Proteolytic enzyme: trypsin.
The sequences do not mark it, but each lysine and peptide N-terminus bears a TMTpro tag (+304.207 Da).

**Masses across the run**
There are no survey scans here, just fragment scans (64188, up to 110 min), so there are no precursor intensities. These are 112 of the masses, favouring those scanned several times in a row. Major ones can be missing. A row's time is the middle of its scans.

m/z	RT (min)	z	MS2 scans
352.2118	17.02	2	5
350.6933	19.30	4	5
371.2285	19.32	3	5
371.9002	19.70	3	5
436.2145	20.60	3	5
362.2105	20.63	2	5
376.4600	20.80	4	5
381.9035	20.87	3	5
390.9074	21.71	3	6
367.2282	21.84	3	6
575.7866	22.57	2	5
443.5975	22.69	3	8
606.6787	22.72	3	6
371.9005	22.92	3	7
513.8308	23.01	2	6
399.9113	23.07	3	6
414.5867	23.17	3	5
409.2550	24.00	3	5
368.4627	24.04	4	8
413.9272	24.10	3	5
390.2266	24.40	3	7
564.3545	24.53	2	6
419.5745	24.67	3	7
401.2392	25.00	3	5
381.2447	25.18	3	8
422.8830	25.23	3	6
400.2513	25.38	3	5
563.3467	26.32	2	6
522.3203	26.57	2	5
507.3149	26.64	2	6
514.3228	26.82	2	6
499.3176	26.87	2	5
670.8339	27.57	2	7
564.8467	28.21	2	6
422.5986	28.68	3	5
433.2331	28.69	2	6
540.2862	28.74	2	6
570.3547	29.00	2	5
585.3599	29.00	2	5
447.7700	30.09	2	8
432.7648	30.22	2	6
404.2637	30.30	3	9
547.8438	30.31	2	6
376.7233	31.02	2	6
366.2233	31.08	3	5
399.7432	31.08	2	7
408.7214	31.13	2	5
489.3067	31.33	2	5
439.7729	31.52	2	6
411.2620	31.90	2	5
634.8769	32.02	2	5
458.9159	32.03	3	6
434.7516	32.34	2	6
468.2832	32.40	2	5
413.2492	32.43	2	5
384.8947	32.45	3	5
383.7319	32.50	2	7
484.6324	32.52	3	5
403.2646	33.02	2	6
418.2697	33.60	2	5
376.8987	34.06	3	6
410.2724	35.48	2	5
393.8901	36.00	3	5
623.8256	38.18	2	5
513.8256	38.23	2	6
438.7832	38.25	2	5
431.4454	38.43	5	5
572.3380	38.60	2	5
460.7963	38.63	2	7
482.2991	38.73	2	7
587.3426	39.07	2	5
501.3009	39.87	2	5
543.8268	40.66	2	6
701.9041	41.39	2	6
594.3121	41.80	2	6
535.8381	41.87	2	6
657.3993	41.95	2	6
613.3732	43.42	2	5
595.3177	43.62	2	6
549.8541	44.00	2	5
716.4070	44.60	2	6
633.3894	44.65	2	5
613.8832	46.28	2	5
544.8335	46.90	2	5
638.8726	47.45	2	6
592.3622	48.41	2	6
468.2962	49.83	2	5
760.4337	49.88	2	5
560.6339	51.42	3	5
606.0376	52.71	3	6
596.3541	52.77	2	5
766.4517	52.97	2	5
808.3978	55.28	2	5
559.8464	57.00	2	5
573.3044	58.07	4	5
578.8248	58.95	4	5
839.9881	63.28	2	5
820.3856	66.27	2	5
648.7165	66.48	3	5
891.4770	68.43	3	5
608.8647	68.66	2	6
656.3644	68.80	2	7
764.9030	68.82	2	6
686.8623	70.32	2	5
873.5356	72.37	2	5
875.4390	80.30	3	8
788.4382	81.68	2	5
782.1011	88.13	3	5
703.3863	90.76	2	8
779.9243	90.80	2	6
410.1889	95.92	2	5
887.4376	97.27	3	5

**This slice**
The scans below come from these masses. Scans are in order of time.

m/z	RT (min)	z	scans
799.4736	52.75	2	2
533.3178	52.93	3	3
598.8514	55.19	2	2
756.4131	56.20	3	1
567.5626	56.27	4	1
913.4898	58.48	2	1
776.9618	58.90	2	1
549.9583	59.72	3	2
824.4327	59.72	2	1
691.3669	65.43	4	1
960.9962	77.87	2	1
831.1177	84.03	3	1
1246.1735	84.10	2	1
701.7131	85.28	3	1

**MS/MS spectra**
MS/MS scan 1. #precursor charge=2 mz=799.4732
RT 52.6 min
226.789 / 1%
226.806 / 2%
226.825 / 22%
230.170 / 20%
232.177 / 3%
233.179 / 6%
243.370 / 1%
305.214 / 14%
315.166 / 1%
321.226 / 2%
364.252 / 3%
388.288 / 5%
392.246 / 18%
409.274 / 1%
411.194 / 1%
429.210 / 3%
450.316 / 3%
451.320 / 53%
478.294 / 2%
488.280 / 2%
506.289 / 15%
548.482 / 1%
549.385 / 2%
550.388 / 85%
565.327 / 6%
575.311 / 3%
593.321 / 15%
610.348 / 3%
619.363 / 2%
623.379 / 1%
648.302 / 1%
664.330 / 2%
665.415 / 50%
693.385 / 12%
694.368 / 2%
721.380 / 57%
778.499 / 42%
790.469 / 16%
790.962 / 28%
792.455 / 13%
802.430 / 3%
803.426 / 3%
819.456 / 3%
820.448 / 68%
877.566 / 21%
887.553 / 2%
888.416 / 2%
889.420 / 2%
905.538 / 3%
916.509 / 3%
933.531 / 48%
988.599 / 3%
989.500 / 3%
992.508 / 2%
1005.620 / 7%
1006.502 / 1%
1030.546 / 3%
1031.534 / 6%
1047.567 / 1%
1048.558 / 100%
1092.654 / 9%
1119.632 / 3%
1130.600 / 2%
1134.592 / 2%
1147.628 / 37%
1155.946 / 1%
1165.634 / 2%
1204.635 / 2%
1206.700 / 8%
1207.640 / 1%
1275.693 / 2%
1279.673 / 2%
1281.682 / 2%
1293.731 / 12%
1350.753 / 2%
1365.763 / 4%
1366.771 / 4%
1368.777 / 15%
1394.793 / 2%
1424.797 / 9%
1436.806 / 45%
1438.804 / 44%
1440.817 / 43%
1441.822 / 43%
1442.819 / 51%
Assignment: SNSQVIDVK
Certainty: very strong
Fragment assignments:
m/z 305.21: intact tag
m/z 315.17: int(SQV)
m/z 364.25: a(1)
m/z 392.25: b(1)
m/z 429.21: int(NSQV)
m/z 451.32: y(1)
m/z 478.29: a(2)
m/z 488.28: b(2)-H2O
m/z 506.29: b(2)
m/z 550.39: y(2)
m/z 565.33: a(3)
m/z 575.31: b(3)-H2O
m/z 593.32: b(3)
m/z 665.42: y(3)
m/z 693.39: a(4)
m/z 721.38: b(4)
m/z 778.50: y(4)
m/z 790.47: precursor-H2O++
m/z 790.96: precursor-NH3++
m/z 792.46: a(5)
m/z 802.43: b(5)-H2O
m/z 803.43: b(5)-NH3
m/z 820.45: b(5)
m/z 877.57: y(5)
m/z 905.54: a(6)
m/z 916.51: b(6)-NH3
m/z 933.53: b(6)
m/z 988.60: y(6)-NH3
m/z 1005.62: y(6)
m/z 1030.55: b(7)-H2O
m/z 1031.53: b(7)-NH3
m/z 1048.56: b(7)
m/z 1092.65: y(7)
m/z 1119.63: a(8)
m/z 1130.60: b(8)-NH3
m/z 1147.63: b(8)
m/z 1206.70: y(8)

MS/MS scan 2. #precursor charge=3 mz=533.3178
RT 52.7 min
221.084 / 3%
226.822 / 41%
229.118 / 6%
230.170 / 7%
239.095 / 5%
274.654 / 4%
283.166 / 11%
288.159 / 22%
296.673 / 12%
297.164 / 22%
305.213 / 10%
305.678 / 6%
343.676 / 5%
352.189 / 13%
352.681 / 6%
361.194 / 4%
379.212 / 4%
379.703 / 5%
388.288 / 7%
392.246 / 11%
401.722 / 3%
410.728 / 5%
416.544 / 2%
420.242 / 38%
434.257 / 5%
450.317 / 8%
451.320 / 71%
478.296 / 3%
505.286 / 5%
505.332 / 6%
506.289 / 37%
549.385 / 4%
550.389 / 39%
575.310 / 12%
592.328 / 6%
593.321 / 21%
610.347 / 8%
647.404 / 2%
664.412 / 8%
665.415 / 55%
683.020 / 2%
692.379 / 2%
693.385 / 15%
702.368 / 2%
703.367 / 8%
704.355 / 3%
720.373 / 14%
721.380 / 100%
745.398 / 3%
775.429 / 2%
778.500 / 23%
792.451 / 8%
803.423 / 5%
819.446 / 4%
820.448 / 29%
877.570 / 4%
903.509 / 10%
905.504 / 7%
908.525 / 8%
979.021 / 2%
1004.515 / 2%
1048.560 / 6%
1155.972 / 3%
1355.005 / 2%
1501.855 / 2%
The same neutral mass as scan 1, at another charge and at about the same time. Shared peaks include that scan's b(4), b(5), b(7), y(1), y(2), y(3), y(4) and y(5).
Assignment: SNSQVIDVK
Certainty: very strong
Fragment assignments:
m/z 229.12: int(ID)
m/z 305.21: intact tag
m/z 392.25: b(1)
m/z 451.32: y(1)
m/z 478.30: a(2)
m/z 506.29: b(2)
m/z 550.39: y(2)
m/z 575.31: b(3)-H2O
m/z 593.32: b(3)
m/z 647.40: y(3)-H2O
m/z 665.42: y(3)
m/z 693.39: a(4)
m/z 703.37: b(4)-H2O
m/z 704.36: b(4)-NH3
m/z 721.38: b(4)
m/z 778.50: y(4)
m/z 792.45: a(5)
m/z 803.42: b(5)-NH3
m/z 820.45: b(5)
m/z 877.57: y(5)
m/z 1048.56: b(7)

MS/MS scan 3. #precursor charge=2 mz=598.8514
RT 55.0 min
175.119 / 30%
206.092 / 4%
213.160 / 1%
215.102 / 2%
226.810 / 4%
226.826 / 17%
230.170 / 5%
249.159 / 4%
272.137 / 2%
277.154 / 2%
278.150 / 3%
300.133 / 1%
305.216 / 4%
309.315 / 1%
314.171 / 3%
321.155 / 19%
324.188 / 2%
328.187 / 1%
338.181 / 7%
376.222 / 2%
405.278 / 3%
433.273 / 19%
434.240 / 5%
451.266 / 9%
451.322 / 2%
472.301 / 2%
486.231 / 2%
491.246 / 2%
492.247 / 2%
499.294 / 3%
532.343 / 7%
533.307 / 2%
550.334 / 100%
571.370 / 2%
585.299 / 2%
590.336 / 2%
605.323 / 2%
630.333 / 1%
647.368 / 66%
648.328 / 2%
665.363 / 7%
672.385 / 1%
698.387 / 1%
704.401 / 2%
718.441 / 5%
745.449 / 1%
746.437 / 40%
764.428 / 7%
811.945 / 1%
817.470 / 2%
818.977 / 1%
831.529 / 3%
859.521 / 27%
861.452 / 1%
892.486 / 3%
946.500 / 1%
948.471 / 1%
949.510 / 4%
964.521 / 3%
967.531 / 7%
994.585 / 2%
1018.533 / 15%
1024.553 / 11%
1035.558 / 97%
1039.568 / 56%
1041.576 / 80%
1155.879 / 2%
Assignment: QVDVLYR
Certainty: very strong
Fragment assignments:
m/z 175.12: y(1)
m/z 213.16: int(VL)
m/z 215.10: int(VD)
m/z 249.16: int(LY-CO)
m/z 277.15: int(LY)
m/z 305.22: intact tag
m/z 314.17: int(VDV)
m/z 321.16: y(2)-NH3
m/z 328.19: int(DVL)
m/z 338.18: y(2)
m/z 376.22: int(VLY)
m/z 405.28: a(1)
m/z 433.27: b(1)
m/z 434.24: y(3)-NH3
m/z 451.27: y(3)
m/z 532.34: b(2)
m/z 533.31: y(4)-NH3
m/z 550.33: y(4)
m/z 590.34: precursor-NH3++
m/z 647.37: b(3)
m/z 665.36: y(5)
m/z 718.44: a(4)
m/z 746.44: b(4)
m/z 764.43: y(6)
m/z 831.53: a(5)
m/z 859.52: b(5)

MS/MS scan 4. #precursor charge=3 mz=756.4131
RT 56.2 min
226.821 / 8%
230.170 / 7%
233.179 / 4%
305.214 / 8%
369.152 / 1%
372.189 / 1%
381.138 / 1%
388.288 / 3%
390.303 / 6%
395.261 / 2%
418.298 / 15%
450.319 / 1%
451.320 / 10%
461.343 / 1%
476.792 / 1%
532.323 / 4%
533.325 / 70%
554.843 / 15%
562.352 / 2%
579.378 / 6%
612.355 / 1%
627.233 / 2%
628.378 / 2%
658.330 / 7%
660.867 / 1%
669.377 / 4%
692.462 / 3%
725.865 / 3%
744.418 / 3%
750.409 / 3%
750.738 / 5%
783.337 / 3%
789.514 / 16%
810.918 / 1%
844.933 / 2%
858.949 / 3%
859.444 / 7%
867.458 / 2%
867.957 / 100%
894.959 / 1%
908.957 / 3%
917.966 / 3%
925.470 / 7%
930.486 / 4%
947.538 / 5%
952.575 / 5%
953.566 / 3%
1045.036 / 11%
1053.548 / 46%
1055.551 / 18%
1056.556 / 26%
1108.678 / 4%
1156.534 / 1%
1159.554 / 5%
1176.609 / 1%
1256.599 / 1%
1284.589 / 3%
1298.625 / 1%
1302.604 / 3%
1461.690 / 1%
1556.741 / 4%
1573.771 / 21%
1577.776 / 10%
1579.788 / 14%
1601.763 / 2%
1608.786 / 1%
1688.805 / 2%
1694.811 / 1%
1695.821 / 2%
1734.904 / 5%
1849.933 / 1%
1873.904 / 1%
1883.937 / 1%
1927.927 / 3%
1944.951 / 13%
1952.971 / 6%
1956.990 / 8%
Assignment: IDPNGENDRYPLQK
Certainty: very strong
Fragment assignments:
m/z 305.21: intact tag
m/z 390.30: a(1)
m/z 395.26: y(4)++
m/z 418.30: b(1)
m/z 451.32: y(1)
m/z 476.79: y(5)++
m/z 533.33: b(2)
m/z 554.84: y(6)++
m/z 562.35: y(2)-NH3
m/z 579.38: y(2)
m/z 612.36: y(7)++
m/z 627.23: int(PNGEND)
m/z 658.33: b(9)++
m/z 660.87: y(8)-NH3++
m/z 669.38: y(8)++
m/z 692.46: y(3)
m/z 744.42: b(4)
m/z 750.41: precursor-H2O+++
m/z 750.74: precursor-NH3+++
m/z 789.51: y(4)
m/z 810.92: y(11)-NH3++
m/z 844.93: b(12)++
m/z 858.95: y(12)-H2O++
m/z 859.44: y(12)-NH3++
m/z 867.96: y(12)++
m/z 908.96: b(13)++
m/z 925.47: y(13)++
m/z 930.49: b(6)
m/z 952.58: y(5)
m/z 1108.68: y(6)
m/z 1159.55: b(8)
m/z 1298.63: b(9)-NH3
m/z 1461.69: b(10)-NH3
m/z 1734.90: y(12)
m/z 1849.93: y(13)

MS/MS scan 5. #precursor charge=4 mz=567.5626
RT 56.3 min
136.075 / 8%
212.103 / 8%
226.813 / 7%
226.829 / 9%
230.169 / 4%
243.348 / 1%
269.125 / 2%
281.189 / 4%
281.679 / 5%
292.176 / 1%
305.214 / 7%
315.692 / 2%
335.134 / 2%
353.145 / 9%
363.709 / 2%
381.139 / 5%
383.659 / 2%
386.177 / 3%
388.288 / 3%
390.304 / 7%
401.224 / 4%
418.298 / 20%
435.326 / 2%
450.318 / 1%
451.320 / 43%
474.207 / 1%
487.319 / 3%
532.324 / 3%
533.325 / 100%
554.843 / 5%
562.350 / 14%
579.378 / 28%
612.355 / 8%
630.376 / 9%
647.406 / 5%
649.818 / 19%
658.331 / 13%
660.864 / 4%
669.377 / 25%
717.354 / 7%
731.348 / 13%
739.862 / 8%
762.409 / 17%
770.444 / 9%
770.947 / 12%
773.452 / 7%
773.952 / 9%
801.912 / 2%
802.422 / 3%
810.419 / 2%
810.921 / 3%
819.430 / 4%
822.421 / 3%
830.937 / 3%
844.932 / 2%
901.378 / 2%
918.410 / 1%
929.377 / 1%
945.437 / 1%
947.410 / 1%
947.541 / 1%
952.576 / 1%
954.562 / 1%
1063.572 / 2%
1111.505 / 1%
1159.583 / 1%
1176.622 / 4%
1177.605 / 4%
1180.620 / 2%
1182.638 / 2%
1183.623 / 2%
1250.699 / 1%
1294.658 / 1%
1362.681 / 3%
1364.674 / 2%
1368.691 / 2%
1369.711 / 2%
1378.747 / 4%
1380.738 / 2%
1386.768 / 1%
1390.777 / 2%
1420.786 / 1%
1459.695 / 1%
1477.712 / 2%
The same neutral mass as scan 4, in a different charge state and at about the same time. The peaks in common include that scan's b(9)++, b(12)++, y(1), y(2), y(5), y(6)++, y(7)++ and y(8)++.
Assignment: IDPNGENDRYPLQK
Certainty: very strong
Fragment assignments:
m/z 136.08: imm Y
m/z 212.10: int(PN)
m/z 269.13: int(PNG)
m/z 281.68: y(2)-NH3++
m/z 305.21: intact tag
m/z 386.18: int(NDR)
m/z 390.30: a(1)
m/z 418.30: b(1)
m/z 451.32: y(1)
m/z 533.33: b(2)
m/z 554.84: y(6)++
m/z 562.35: y(2)-NH3
m/z 579.38: y(2)
m/z 612.36: y(7)++
m/z 630.38: b(3)
m/z 649.82: b(9)-NH3++
m/z 658.33: b(9)++
m/z 660.86: y(8)-NH3++
m/z 669.38: y(8)++
m/z 731.35: b(10)-NH3++
m/z 739.86: b(10)++
m/z 762.41: y(10)++
m/z 810.42: y(11)-H2O++
m/z 810.92: y(11)-NH3++
m/z 819.43: y(11)++
m/z 844.93: b(12)++
m/z 952.58: y(5)

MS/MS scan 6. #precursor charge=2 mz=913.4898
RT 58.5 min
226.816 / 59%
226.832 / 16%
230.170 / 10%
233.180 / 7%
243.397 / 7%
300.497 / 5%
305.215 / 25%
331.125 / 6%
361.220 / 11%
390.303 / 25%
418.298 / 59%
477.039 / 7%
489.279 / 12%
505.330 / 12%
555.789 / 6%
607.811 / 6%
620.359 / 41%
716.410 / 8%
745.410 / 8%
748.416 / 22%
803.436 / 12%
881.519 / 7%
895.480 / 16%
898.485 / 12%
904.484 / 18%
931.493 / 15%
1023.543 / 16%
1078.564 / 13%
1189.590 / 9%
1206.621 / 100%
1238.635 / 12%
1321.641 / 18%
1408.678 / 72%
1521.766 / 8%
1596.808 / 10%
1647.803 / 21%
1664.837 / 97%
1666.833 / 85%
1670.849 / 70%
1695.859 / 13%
Assignment: ISDQFQSQVQSVR
Certainty: very strong
Fragment assignments:
m/z 305.22: intact tag
m/z 331.13: int(SDQ)
m/z 361.22: y(3)
m/z 390.30: a(1)
m/z 418.30: b(1)
m/z 489.28: y(4)
m/z 505.33: b(2)
m/z 620.36: b(3)
m/z 716.41: y(6)
m/z 748.42: b(4)
m/z 803.44: y(7)
m/z 895.48: b(5)
m/z 904.48: precursor-H2O++
m/z 931.49: y(8)
m/z 1023.54: b(6)
m/z 1078.56: y(9)
m/z 1189.59: y(10)-NH3
m/z 1206.62: y(10)
m/z 1238.64: b(8)
m/z 1321.64: y(11)
m/z 1408.68: y(12)

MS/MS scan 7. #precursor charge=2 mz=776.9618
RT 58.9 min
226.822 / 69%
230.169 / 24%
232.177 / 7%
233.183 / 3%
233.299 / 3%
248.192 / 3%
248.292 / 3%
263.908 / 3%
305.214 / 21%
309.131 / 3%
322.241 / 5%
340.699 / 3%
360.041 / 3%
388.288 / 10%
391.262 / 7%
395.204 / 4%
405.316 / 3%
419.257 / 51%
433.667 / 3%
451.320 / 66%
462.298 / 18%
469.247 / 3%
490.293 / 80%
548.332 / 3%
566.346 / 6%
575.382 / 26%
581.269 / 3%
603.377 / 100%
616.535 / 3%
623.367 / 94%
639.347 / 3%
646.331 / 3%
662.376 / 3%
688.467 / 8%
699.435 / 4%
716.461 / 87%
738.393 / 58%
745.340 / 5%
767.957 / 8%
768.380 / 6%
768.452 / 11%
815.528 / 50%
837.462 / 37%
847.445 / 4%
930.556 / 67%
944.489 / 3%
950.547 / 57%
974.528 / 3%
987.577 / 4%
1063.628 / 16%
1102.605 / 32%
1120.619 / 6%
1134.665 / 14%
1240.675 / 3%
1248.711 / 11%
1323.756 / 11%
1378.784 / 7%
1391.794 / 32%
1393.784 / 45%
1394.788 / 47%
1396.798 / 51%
Assignment: NAILVDGDK
Certainty: very strong
Fragment assignments:
m/z 305.21: intact tag
m/z 391.26: a(1)
m/z 419.26: b(1)
m/z 451.32: y(1)
m/z 462.30: a(2)
m/z 490.29: b(2)
m/z 548.33: y(2)-H2O
m/z 566.35: y(2)
m/z 575.38: a(3)
m/z 603.38: b(3)
m/z 623.37: y(3)
m/z 688.47: a(4)
m/z 699.44: b(4)-NH3
m/z 716.46: b(4)
m/z 738.39: y(4)
m/z 767.96: precursor-H2O++
m/z 768.45: precursor-NH3++
m/z 815.53: b(5)
m/z 837.46: y(5)
m/z 930.56: b(6)
m/z 950.55: y(6)
m/z 987.58: b(7)
m/z 1063.63: y(7)
m/z 1102.61: b(8)
m/z 1134.67: y(8)

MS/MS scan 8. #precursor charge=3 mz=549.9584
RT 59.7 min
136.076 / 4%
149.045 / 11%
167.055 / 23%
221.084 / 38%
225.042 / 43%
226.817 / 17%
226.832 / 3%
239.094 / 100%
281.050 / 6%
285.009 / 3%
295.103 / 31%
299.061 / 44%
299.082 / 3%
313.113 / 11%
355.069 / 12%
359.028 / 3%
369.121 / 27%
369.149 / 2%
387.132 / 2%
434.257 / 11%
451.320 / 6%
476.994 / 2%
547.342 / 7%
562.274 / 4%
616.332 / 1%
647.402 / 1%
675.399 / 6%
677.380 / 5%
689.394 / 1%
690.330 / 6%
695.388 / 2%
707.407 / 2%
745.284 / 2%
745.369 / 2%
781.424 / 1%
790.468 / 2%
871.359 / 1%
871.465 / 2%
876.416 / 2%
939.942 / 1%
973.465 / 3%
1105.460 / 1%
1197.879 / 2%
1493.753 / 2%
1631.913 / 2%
Assignment: EIQPWQAGQMR
Certainty: strong
Fragment assignments:
m/z 434.26: b(1)
m/z 547.34: b(2)
m/z 562.27: y(5)
m/z 647.40: a(3)
m/z 675.40: b(3)
m/z 690.33: y(6)
m/z 876.42: y(7)
m/z 973.47: y(8)

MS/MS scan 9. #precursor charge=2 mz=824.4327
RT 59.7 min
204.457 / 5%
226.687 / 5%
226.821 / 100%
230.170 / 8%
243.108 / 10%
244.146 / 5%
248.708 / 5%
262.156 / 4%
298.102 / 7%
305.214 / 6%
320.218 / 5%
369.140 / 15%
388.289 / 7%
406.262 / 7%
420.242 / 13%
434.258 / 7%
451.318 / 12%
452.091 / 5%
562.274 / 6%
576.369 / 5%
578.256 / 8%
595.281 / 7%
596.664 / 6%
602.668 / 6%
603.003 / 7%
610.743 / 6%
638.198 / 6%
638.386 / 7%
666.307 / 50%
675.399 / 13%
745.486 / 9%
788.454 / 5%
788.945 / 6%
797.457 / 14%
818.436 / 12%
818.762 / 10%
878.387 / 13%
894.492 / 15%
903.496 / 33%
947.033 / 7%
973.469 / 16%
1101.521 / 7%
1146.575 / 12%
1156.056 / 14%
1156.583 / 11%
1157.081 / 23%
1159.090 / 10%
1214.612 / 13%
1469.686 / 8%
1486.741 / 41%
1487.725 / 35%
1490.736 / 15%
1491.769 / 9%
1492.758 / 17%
The same neutral mass as scan 8, at another charge and at about the same time. Recurring here: scan 8's b(1), b(3), y(5) and y(8).
Assignment: EIQPWQAGQMR
Certainty: strong
Fragment assignments:
m/z 305.21: intact tag
m/z 406.26: a(1)
m/z 434.26: b(1)
m/z 562.27: y(5)
m/z 675.40: b(3)
m/z 973.47: y(8)
m/z 1101.52: y(9)
m/z 1214.61: y(10)

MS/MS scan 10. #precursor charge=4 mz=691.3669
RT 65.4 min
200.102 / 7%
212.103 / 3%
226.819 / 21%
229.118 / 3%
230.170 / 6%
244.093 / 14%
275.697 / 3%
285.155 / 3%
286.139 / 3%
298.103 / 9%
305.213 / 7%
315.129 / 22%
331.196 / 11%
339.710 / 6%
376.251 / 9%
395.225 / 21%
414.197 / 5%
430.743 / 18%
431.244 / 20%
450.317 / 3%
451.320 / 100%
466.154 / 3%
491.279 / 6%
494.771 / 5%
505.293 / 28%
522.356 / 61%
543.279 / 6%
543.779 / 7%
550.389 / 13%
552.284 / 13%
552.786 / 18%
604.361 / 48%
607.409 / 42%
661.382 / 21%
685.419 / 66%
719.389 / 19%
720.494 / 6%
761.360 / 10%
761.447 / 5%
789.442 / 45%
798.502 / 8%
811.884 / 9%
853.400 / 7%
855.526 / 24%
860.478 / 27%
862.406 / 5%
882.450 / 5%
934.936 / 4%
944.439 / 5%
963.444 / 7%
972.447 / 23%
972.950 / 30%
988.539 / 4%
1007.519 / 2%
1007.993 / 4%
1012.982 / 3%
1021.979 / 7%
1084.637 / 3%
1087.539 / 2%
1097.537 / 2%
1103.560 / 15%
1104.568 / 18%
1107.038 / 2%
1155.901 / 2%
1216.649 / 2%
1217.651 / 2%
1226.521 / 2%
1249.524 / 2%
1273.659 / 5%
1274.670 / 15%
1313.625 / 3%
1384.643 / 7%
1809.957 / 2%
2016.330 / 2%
Assignment: ADIDYNTSEAHTTYGVIGVK
Certainty: very strong
Fragment assignments:
m/z 275.70: y(2)++
m/z 305.21: intact tag
m/z 376.25: b(1)
m/z 451.32: y(1)
m/z 491.28: b(2)
m/z 550.39: y(2)
m/z 604.36: b(3)
m/z 607.41: y(3)
m/z 719.39: b(4)
m/z 720.49: y(4)
m/z 761.36: b(11)++
m/z 811.88: b(12)++
m/z 853.40: b(13)-H2O++
m/z 862.41: b(13)++
m/z 882.45: b(5)
m/z 934.94: b(14)-H2O++
m/z 963.44: b(15)-H2O++
m/z 972.45: b(15)++
m/z 972.95: b(15)++ M+1
m/z 1012.98: b(16)-H2O++
m/z 1021.98: b(16)++
m/z 1097.54: b(7)
m/z 1107.04: b(18)++
m/z 1313.63: b(9)
m/z 1384.64: b(10)
Likely also present: AEVGQAQDLGIYAK [z=3] - b(2) 505.29, y(2) 522.36, b(4) 661.38, y(3) 685.42, b(5) 789.44, y(4) 798.50, y(5) 855.53, b(6) 860.48, b(7) 988.54, b(8) 1103.56, b(9) 1216.65

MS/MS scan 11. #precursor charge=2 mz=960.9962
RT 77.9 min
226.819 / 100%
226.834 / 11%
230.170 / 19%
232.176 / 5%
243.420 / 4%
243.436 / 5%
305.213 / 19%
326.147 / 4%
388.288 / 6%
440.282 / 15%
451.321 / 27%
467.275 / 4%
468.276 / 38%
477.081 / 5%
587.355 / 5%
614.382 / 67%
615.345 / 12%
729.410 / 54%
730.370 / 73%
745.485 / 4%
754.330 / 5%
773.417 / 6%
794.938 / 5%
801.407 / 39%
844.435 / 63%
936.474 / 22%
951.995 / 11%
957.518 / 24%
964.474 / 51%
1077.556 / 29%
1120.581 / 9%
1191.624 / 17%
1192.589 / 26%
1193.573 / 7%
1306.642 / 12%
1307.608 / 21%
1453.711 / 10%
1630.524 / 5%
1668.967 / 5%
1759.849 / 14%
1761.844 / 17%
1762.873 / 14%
Assignment: YFDAYLN[Deamidated]DYK
Certainty: very strong
Fragment assignments:
m/z 305.21: intact tag
m/z 440.28: a(1)
m/z 451.32: y(1)
m/z 468.28: b(1)
m/z 587.36: a(2)
m/z 614.38: y(2)
m/z 615.35: b(2)
m/z 729.41: y(3)
m/z 730.37: b(3)
m/z 773.42: a(4)
m/z 801.41: b(4)
m/z 844.44: y(4)
m/z 936.47: a(5)
m/z 952.00: precursor-H2O++
m/z 957.52: y(5)
m/z 964.47: b(5)
m/z 1077.56: b(6)
m/z 1120.58: y(6)
m/z 1191.62: y(7)
m/z 1192.59: b(7)
m/z 1306.64: y(8)
m/z 1307.61: b(8)
m/z 1453.71: y(9)

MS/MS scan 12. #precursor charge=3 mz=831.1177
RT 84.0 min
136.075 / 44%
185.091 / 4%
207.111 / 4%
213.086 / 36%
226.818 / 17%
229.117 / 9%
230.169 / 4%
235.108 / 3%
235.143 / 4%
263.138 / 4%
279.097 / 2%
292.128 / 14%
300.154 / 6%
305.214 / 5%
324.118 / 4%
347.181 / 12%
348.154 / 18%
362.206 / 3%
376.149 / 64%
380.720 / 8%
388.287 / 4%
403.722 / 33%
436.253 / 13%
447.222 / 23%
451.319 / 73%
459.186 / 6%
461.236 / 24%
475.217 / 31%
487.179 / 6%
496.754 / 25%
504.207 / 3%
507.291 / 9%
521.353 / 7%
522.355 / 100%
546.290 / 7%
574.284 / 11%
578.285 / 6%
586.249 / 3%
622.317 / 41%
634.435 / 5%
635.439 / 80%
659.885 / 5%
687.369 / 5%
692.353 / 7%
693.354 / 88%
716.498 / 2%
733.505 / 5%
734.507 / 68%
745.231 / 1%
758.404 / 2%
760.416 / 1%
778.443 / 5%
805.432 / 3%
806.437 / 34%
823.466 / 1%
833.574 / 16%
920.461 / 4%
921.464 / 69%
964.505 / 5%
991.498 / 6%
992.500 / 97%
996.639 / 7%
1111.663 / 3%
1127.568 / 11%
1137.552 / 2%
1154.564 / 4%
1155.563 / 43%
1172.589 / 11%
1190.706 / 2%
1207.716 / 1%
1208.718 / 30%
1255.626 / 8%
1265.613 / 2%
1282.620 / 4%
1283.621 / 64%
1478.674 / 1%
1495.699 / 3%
Assignment: MADAIDAYQPDYVVLAK
Certainty: very strong
Fragment assignments:
m/z 136.08: imm Y
m/z 185.09: int(PD-CO)
m/z 207.11: int(AY-CO)
m/z 213.09: int(PD)
m/z 229.12: int(ID)
m/z 235.11: int(AY)
m/z 235.14: int(YV-CO)
m/z 263.14: int(YV)
m/z 279.10: int(DY)
m/z 292.13: int(YQ)
m/z 300.15: int(DAI)
m/z 305.21: intact tag
m/z 362.21: int(YVV)
m/z 376.15: int(PDY)
m/z 436.25: b(1)
m/z 451.32: y(1)
m/z 475.22: int(PDYV)
m/z 504.21: int(YQPD)
m/z 507.29: b(2)
m/z 522.36: y(2)
m/z 574.28: int(PDYVV)
m/z 622.32: b(3)
m/z 635.44: y(3)
m/z 659.89: y(9)-H2O++
m/z 687.37: int(PDYVVL)
m/z 693.35: b(4)
m/z 716.50: y(4)-H2O
m/z 734.51: y(4)
m/z 778.44: a(5)
m/z 806.44: b(5)
m/z 833.57: y(5)
m/z 921.46: b(6)
m/z 964.51: a(7)
m/z 992.50: b(7)
m/z 996.64: y(6)
m/z 1111.66: y(7)
m/z 1127.57: a(8)
m/z 1137.55: b(8)-H2O
m/z 1155.56: b(8)
m/z 1190.71: y(8)-H2O
m/z 1208.72: y(8)
m/z 1255.63: a(9)
m/z 1265.61: b(9)-H2O
m/z 1283.62: b(9)
m/z 1478.67: b(11)-NH3
m/z 1495.70: b(11)

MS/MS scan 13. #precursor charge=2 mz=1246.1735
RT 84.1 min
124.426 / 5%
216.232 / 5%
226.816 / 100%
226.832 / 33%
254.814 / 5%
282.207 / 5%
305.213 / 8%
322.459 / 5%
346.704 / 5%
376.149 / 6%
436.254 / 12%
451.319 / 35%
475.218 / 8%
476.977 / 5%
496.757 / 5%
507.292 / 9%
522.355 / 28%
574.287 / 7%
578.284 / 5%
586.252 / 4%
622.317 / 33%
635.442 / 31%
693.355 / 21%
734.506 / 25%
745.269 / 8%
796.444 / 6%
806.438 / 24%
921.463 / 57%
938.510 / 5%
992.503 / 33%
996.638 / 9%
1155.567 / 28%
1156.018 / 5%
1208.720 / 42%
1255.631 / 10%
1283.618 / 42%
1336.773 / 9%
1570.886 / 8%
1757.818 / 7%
The same neutral mass as scan 12, in a different charge state and at about the same time. Recurring here: that scan's b(8), b(9), y(1), y(2), y(3), y(4), y(6) and y(8).
Assignment: MADAIDAYQPDYVVLAK
Certainty: very strong
Fragment assignments:
m/z 305.21: intact tag
m/z 376.15: int(PDY)
m/z 436.25: b(1)
m/z 451.32: y(1)
m/z 475.22: int(PDYV)
m/z 507.29: b(2)
m/z 522.36: y(2)
m/z 574.29: int(PDYVV)
m/z 622.32: b(3)
m/z 635.44: y(3)
m/z 693.36: b(4)
m/z 734.51: y(4)
m/z 806.44: b(5)
m/z 921.46: b(6)
m/z 992.50: b(7)
m/z 996.64: y(6)
m/z 1155.57: b(8)
m/z 1208.72: y(8)
m/z 1255.63: a(9)
m/z 1283.62: b(9)
m/z 1336.77: y(9)
m/z 1570.89: y(11)
m/z 1757.82: b(13)

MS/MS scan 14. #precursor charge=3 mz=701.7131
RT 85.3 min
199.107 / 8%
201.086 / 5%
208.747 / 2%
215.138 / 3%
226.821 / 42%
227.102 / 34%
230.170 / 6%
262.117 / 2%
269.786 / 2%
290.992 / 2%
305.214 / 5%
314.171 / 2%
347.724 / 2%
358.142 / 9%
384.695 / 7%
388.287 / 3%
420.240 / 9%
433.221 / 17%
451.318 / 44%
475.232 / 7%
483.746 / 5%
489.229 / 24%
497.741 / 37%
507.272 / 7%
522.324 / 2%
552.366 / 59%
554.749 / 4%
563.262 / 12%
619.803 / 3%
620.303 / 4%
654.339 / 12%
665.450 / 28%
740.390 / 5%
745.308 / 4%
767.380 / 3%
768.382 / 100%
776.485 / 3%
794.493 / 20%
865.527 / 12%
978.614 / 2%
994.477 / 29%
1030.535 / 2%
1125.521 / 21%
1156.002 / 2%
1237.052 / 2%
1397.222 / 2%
Assignment: N[Deamidated]SFNPEMIAELTK
Certainty: very strong
Fragment assignments:
m/z 199.11: int(PE-CO)
m/z 201.09: int(AE)
m/z 215.14: int(LT)
m/z 227.10: int(PE)
m/z 262.12: int(FN)
m/z 305.21: intact tag
m/z 314.17: int(IAE)
m/z 358.14: int(PEM)
m/z 420.24: b(1)
m/z 451.32: y(1)
m/z 507.27: b(2)
m/z 552.37: y(2)
m/z 654.34: b(3)
m/z 665.45: y(3)
m/z 740.39: a(4)
m/z 768.38: b(4)
m/z 776.49: y(4)-H2O
m/z 794.49: y(4)
m/z 865.53: y(5)
m/z 978.61: y(6)
m/z 994.48: b(6)
m/z 1125.52: b(7)

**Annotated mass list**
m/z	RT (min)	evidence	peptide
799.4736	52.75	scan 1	SNSQVIDVK
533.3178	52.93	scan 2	SNSQVIDVK
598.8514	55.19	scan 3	QVDVLYR
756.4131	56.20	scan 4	IDPNGENDRYPLQK
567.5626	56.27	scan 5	IDPNGENDRYPLQK
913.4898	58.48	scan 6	ISDQFQSQVQSVR
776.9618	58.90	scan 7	NAILVDGDK
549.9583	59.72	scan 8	EIQPWQAGQMR
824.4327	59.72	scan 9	EIQPWQAGQMR
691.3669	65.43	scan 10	ADIDYNTSEAHTTYGVIGVK
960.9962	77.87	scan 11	YFDAYLN[Deamidated]DYK
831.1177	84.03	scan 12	MADAIDAYQPDYVVLAK
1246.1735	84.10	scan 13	MADAIDAYQPDYVVLAK
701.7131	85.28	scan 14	N[Deamidated]SFNPEMIAELTK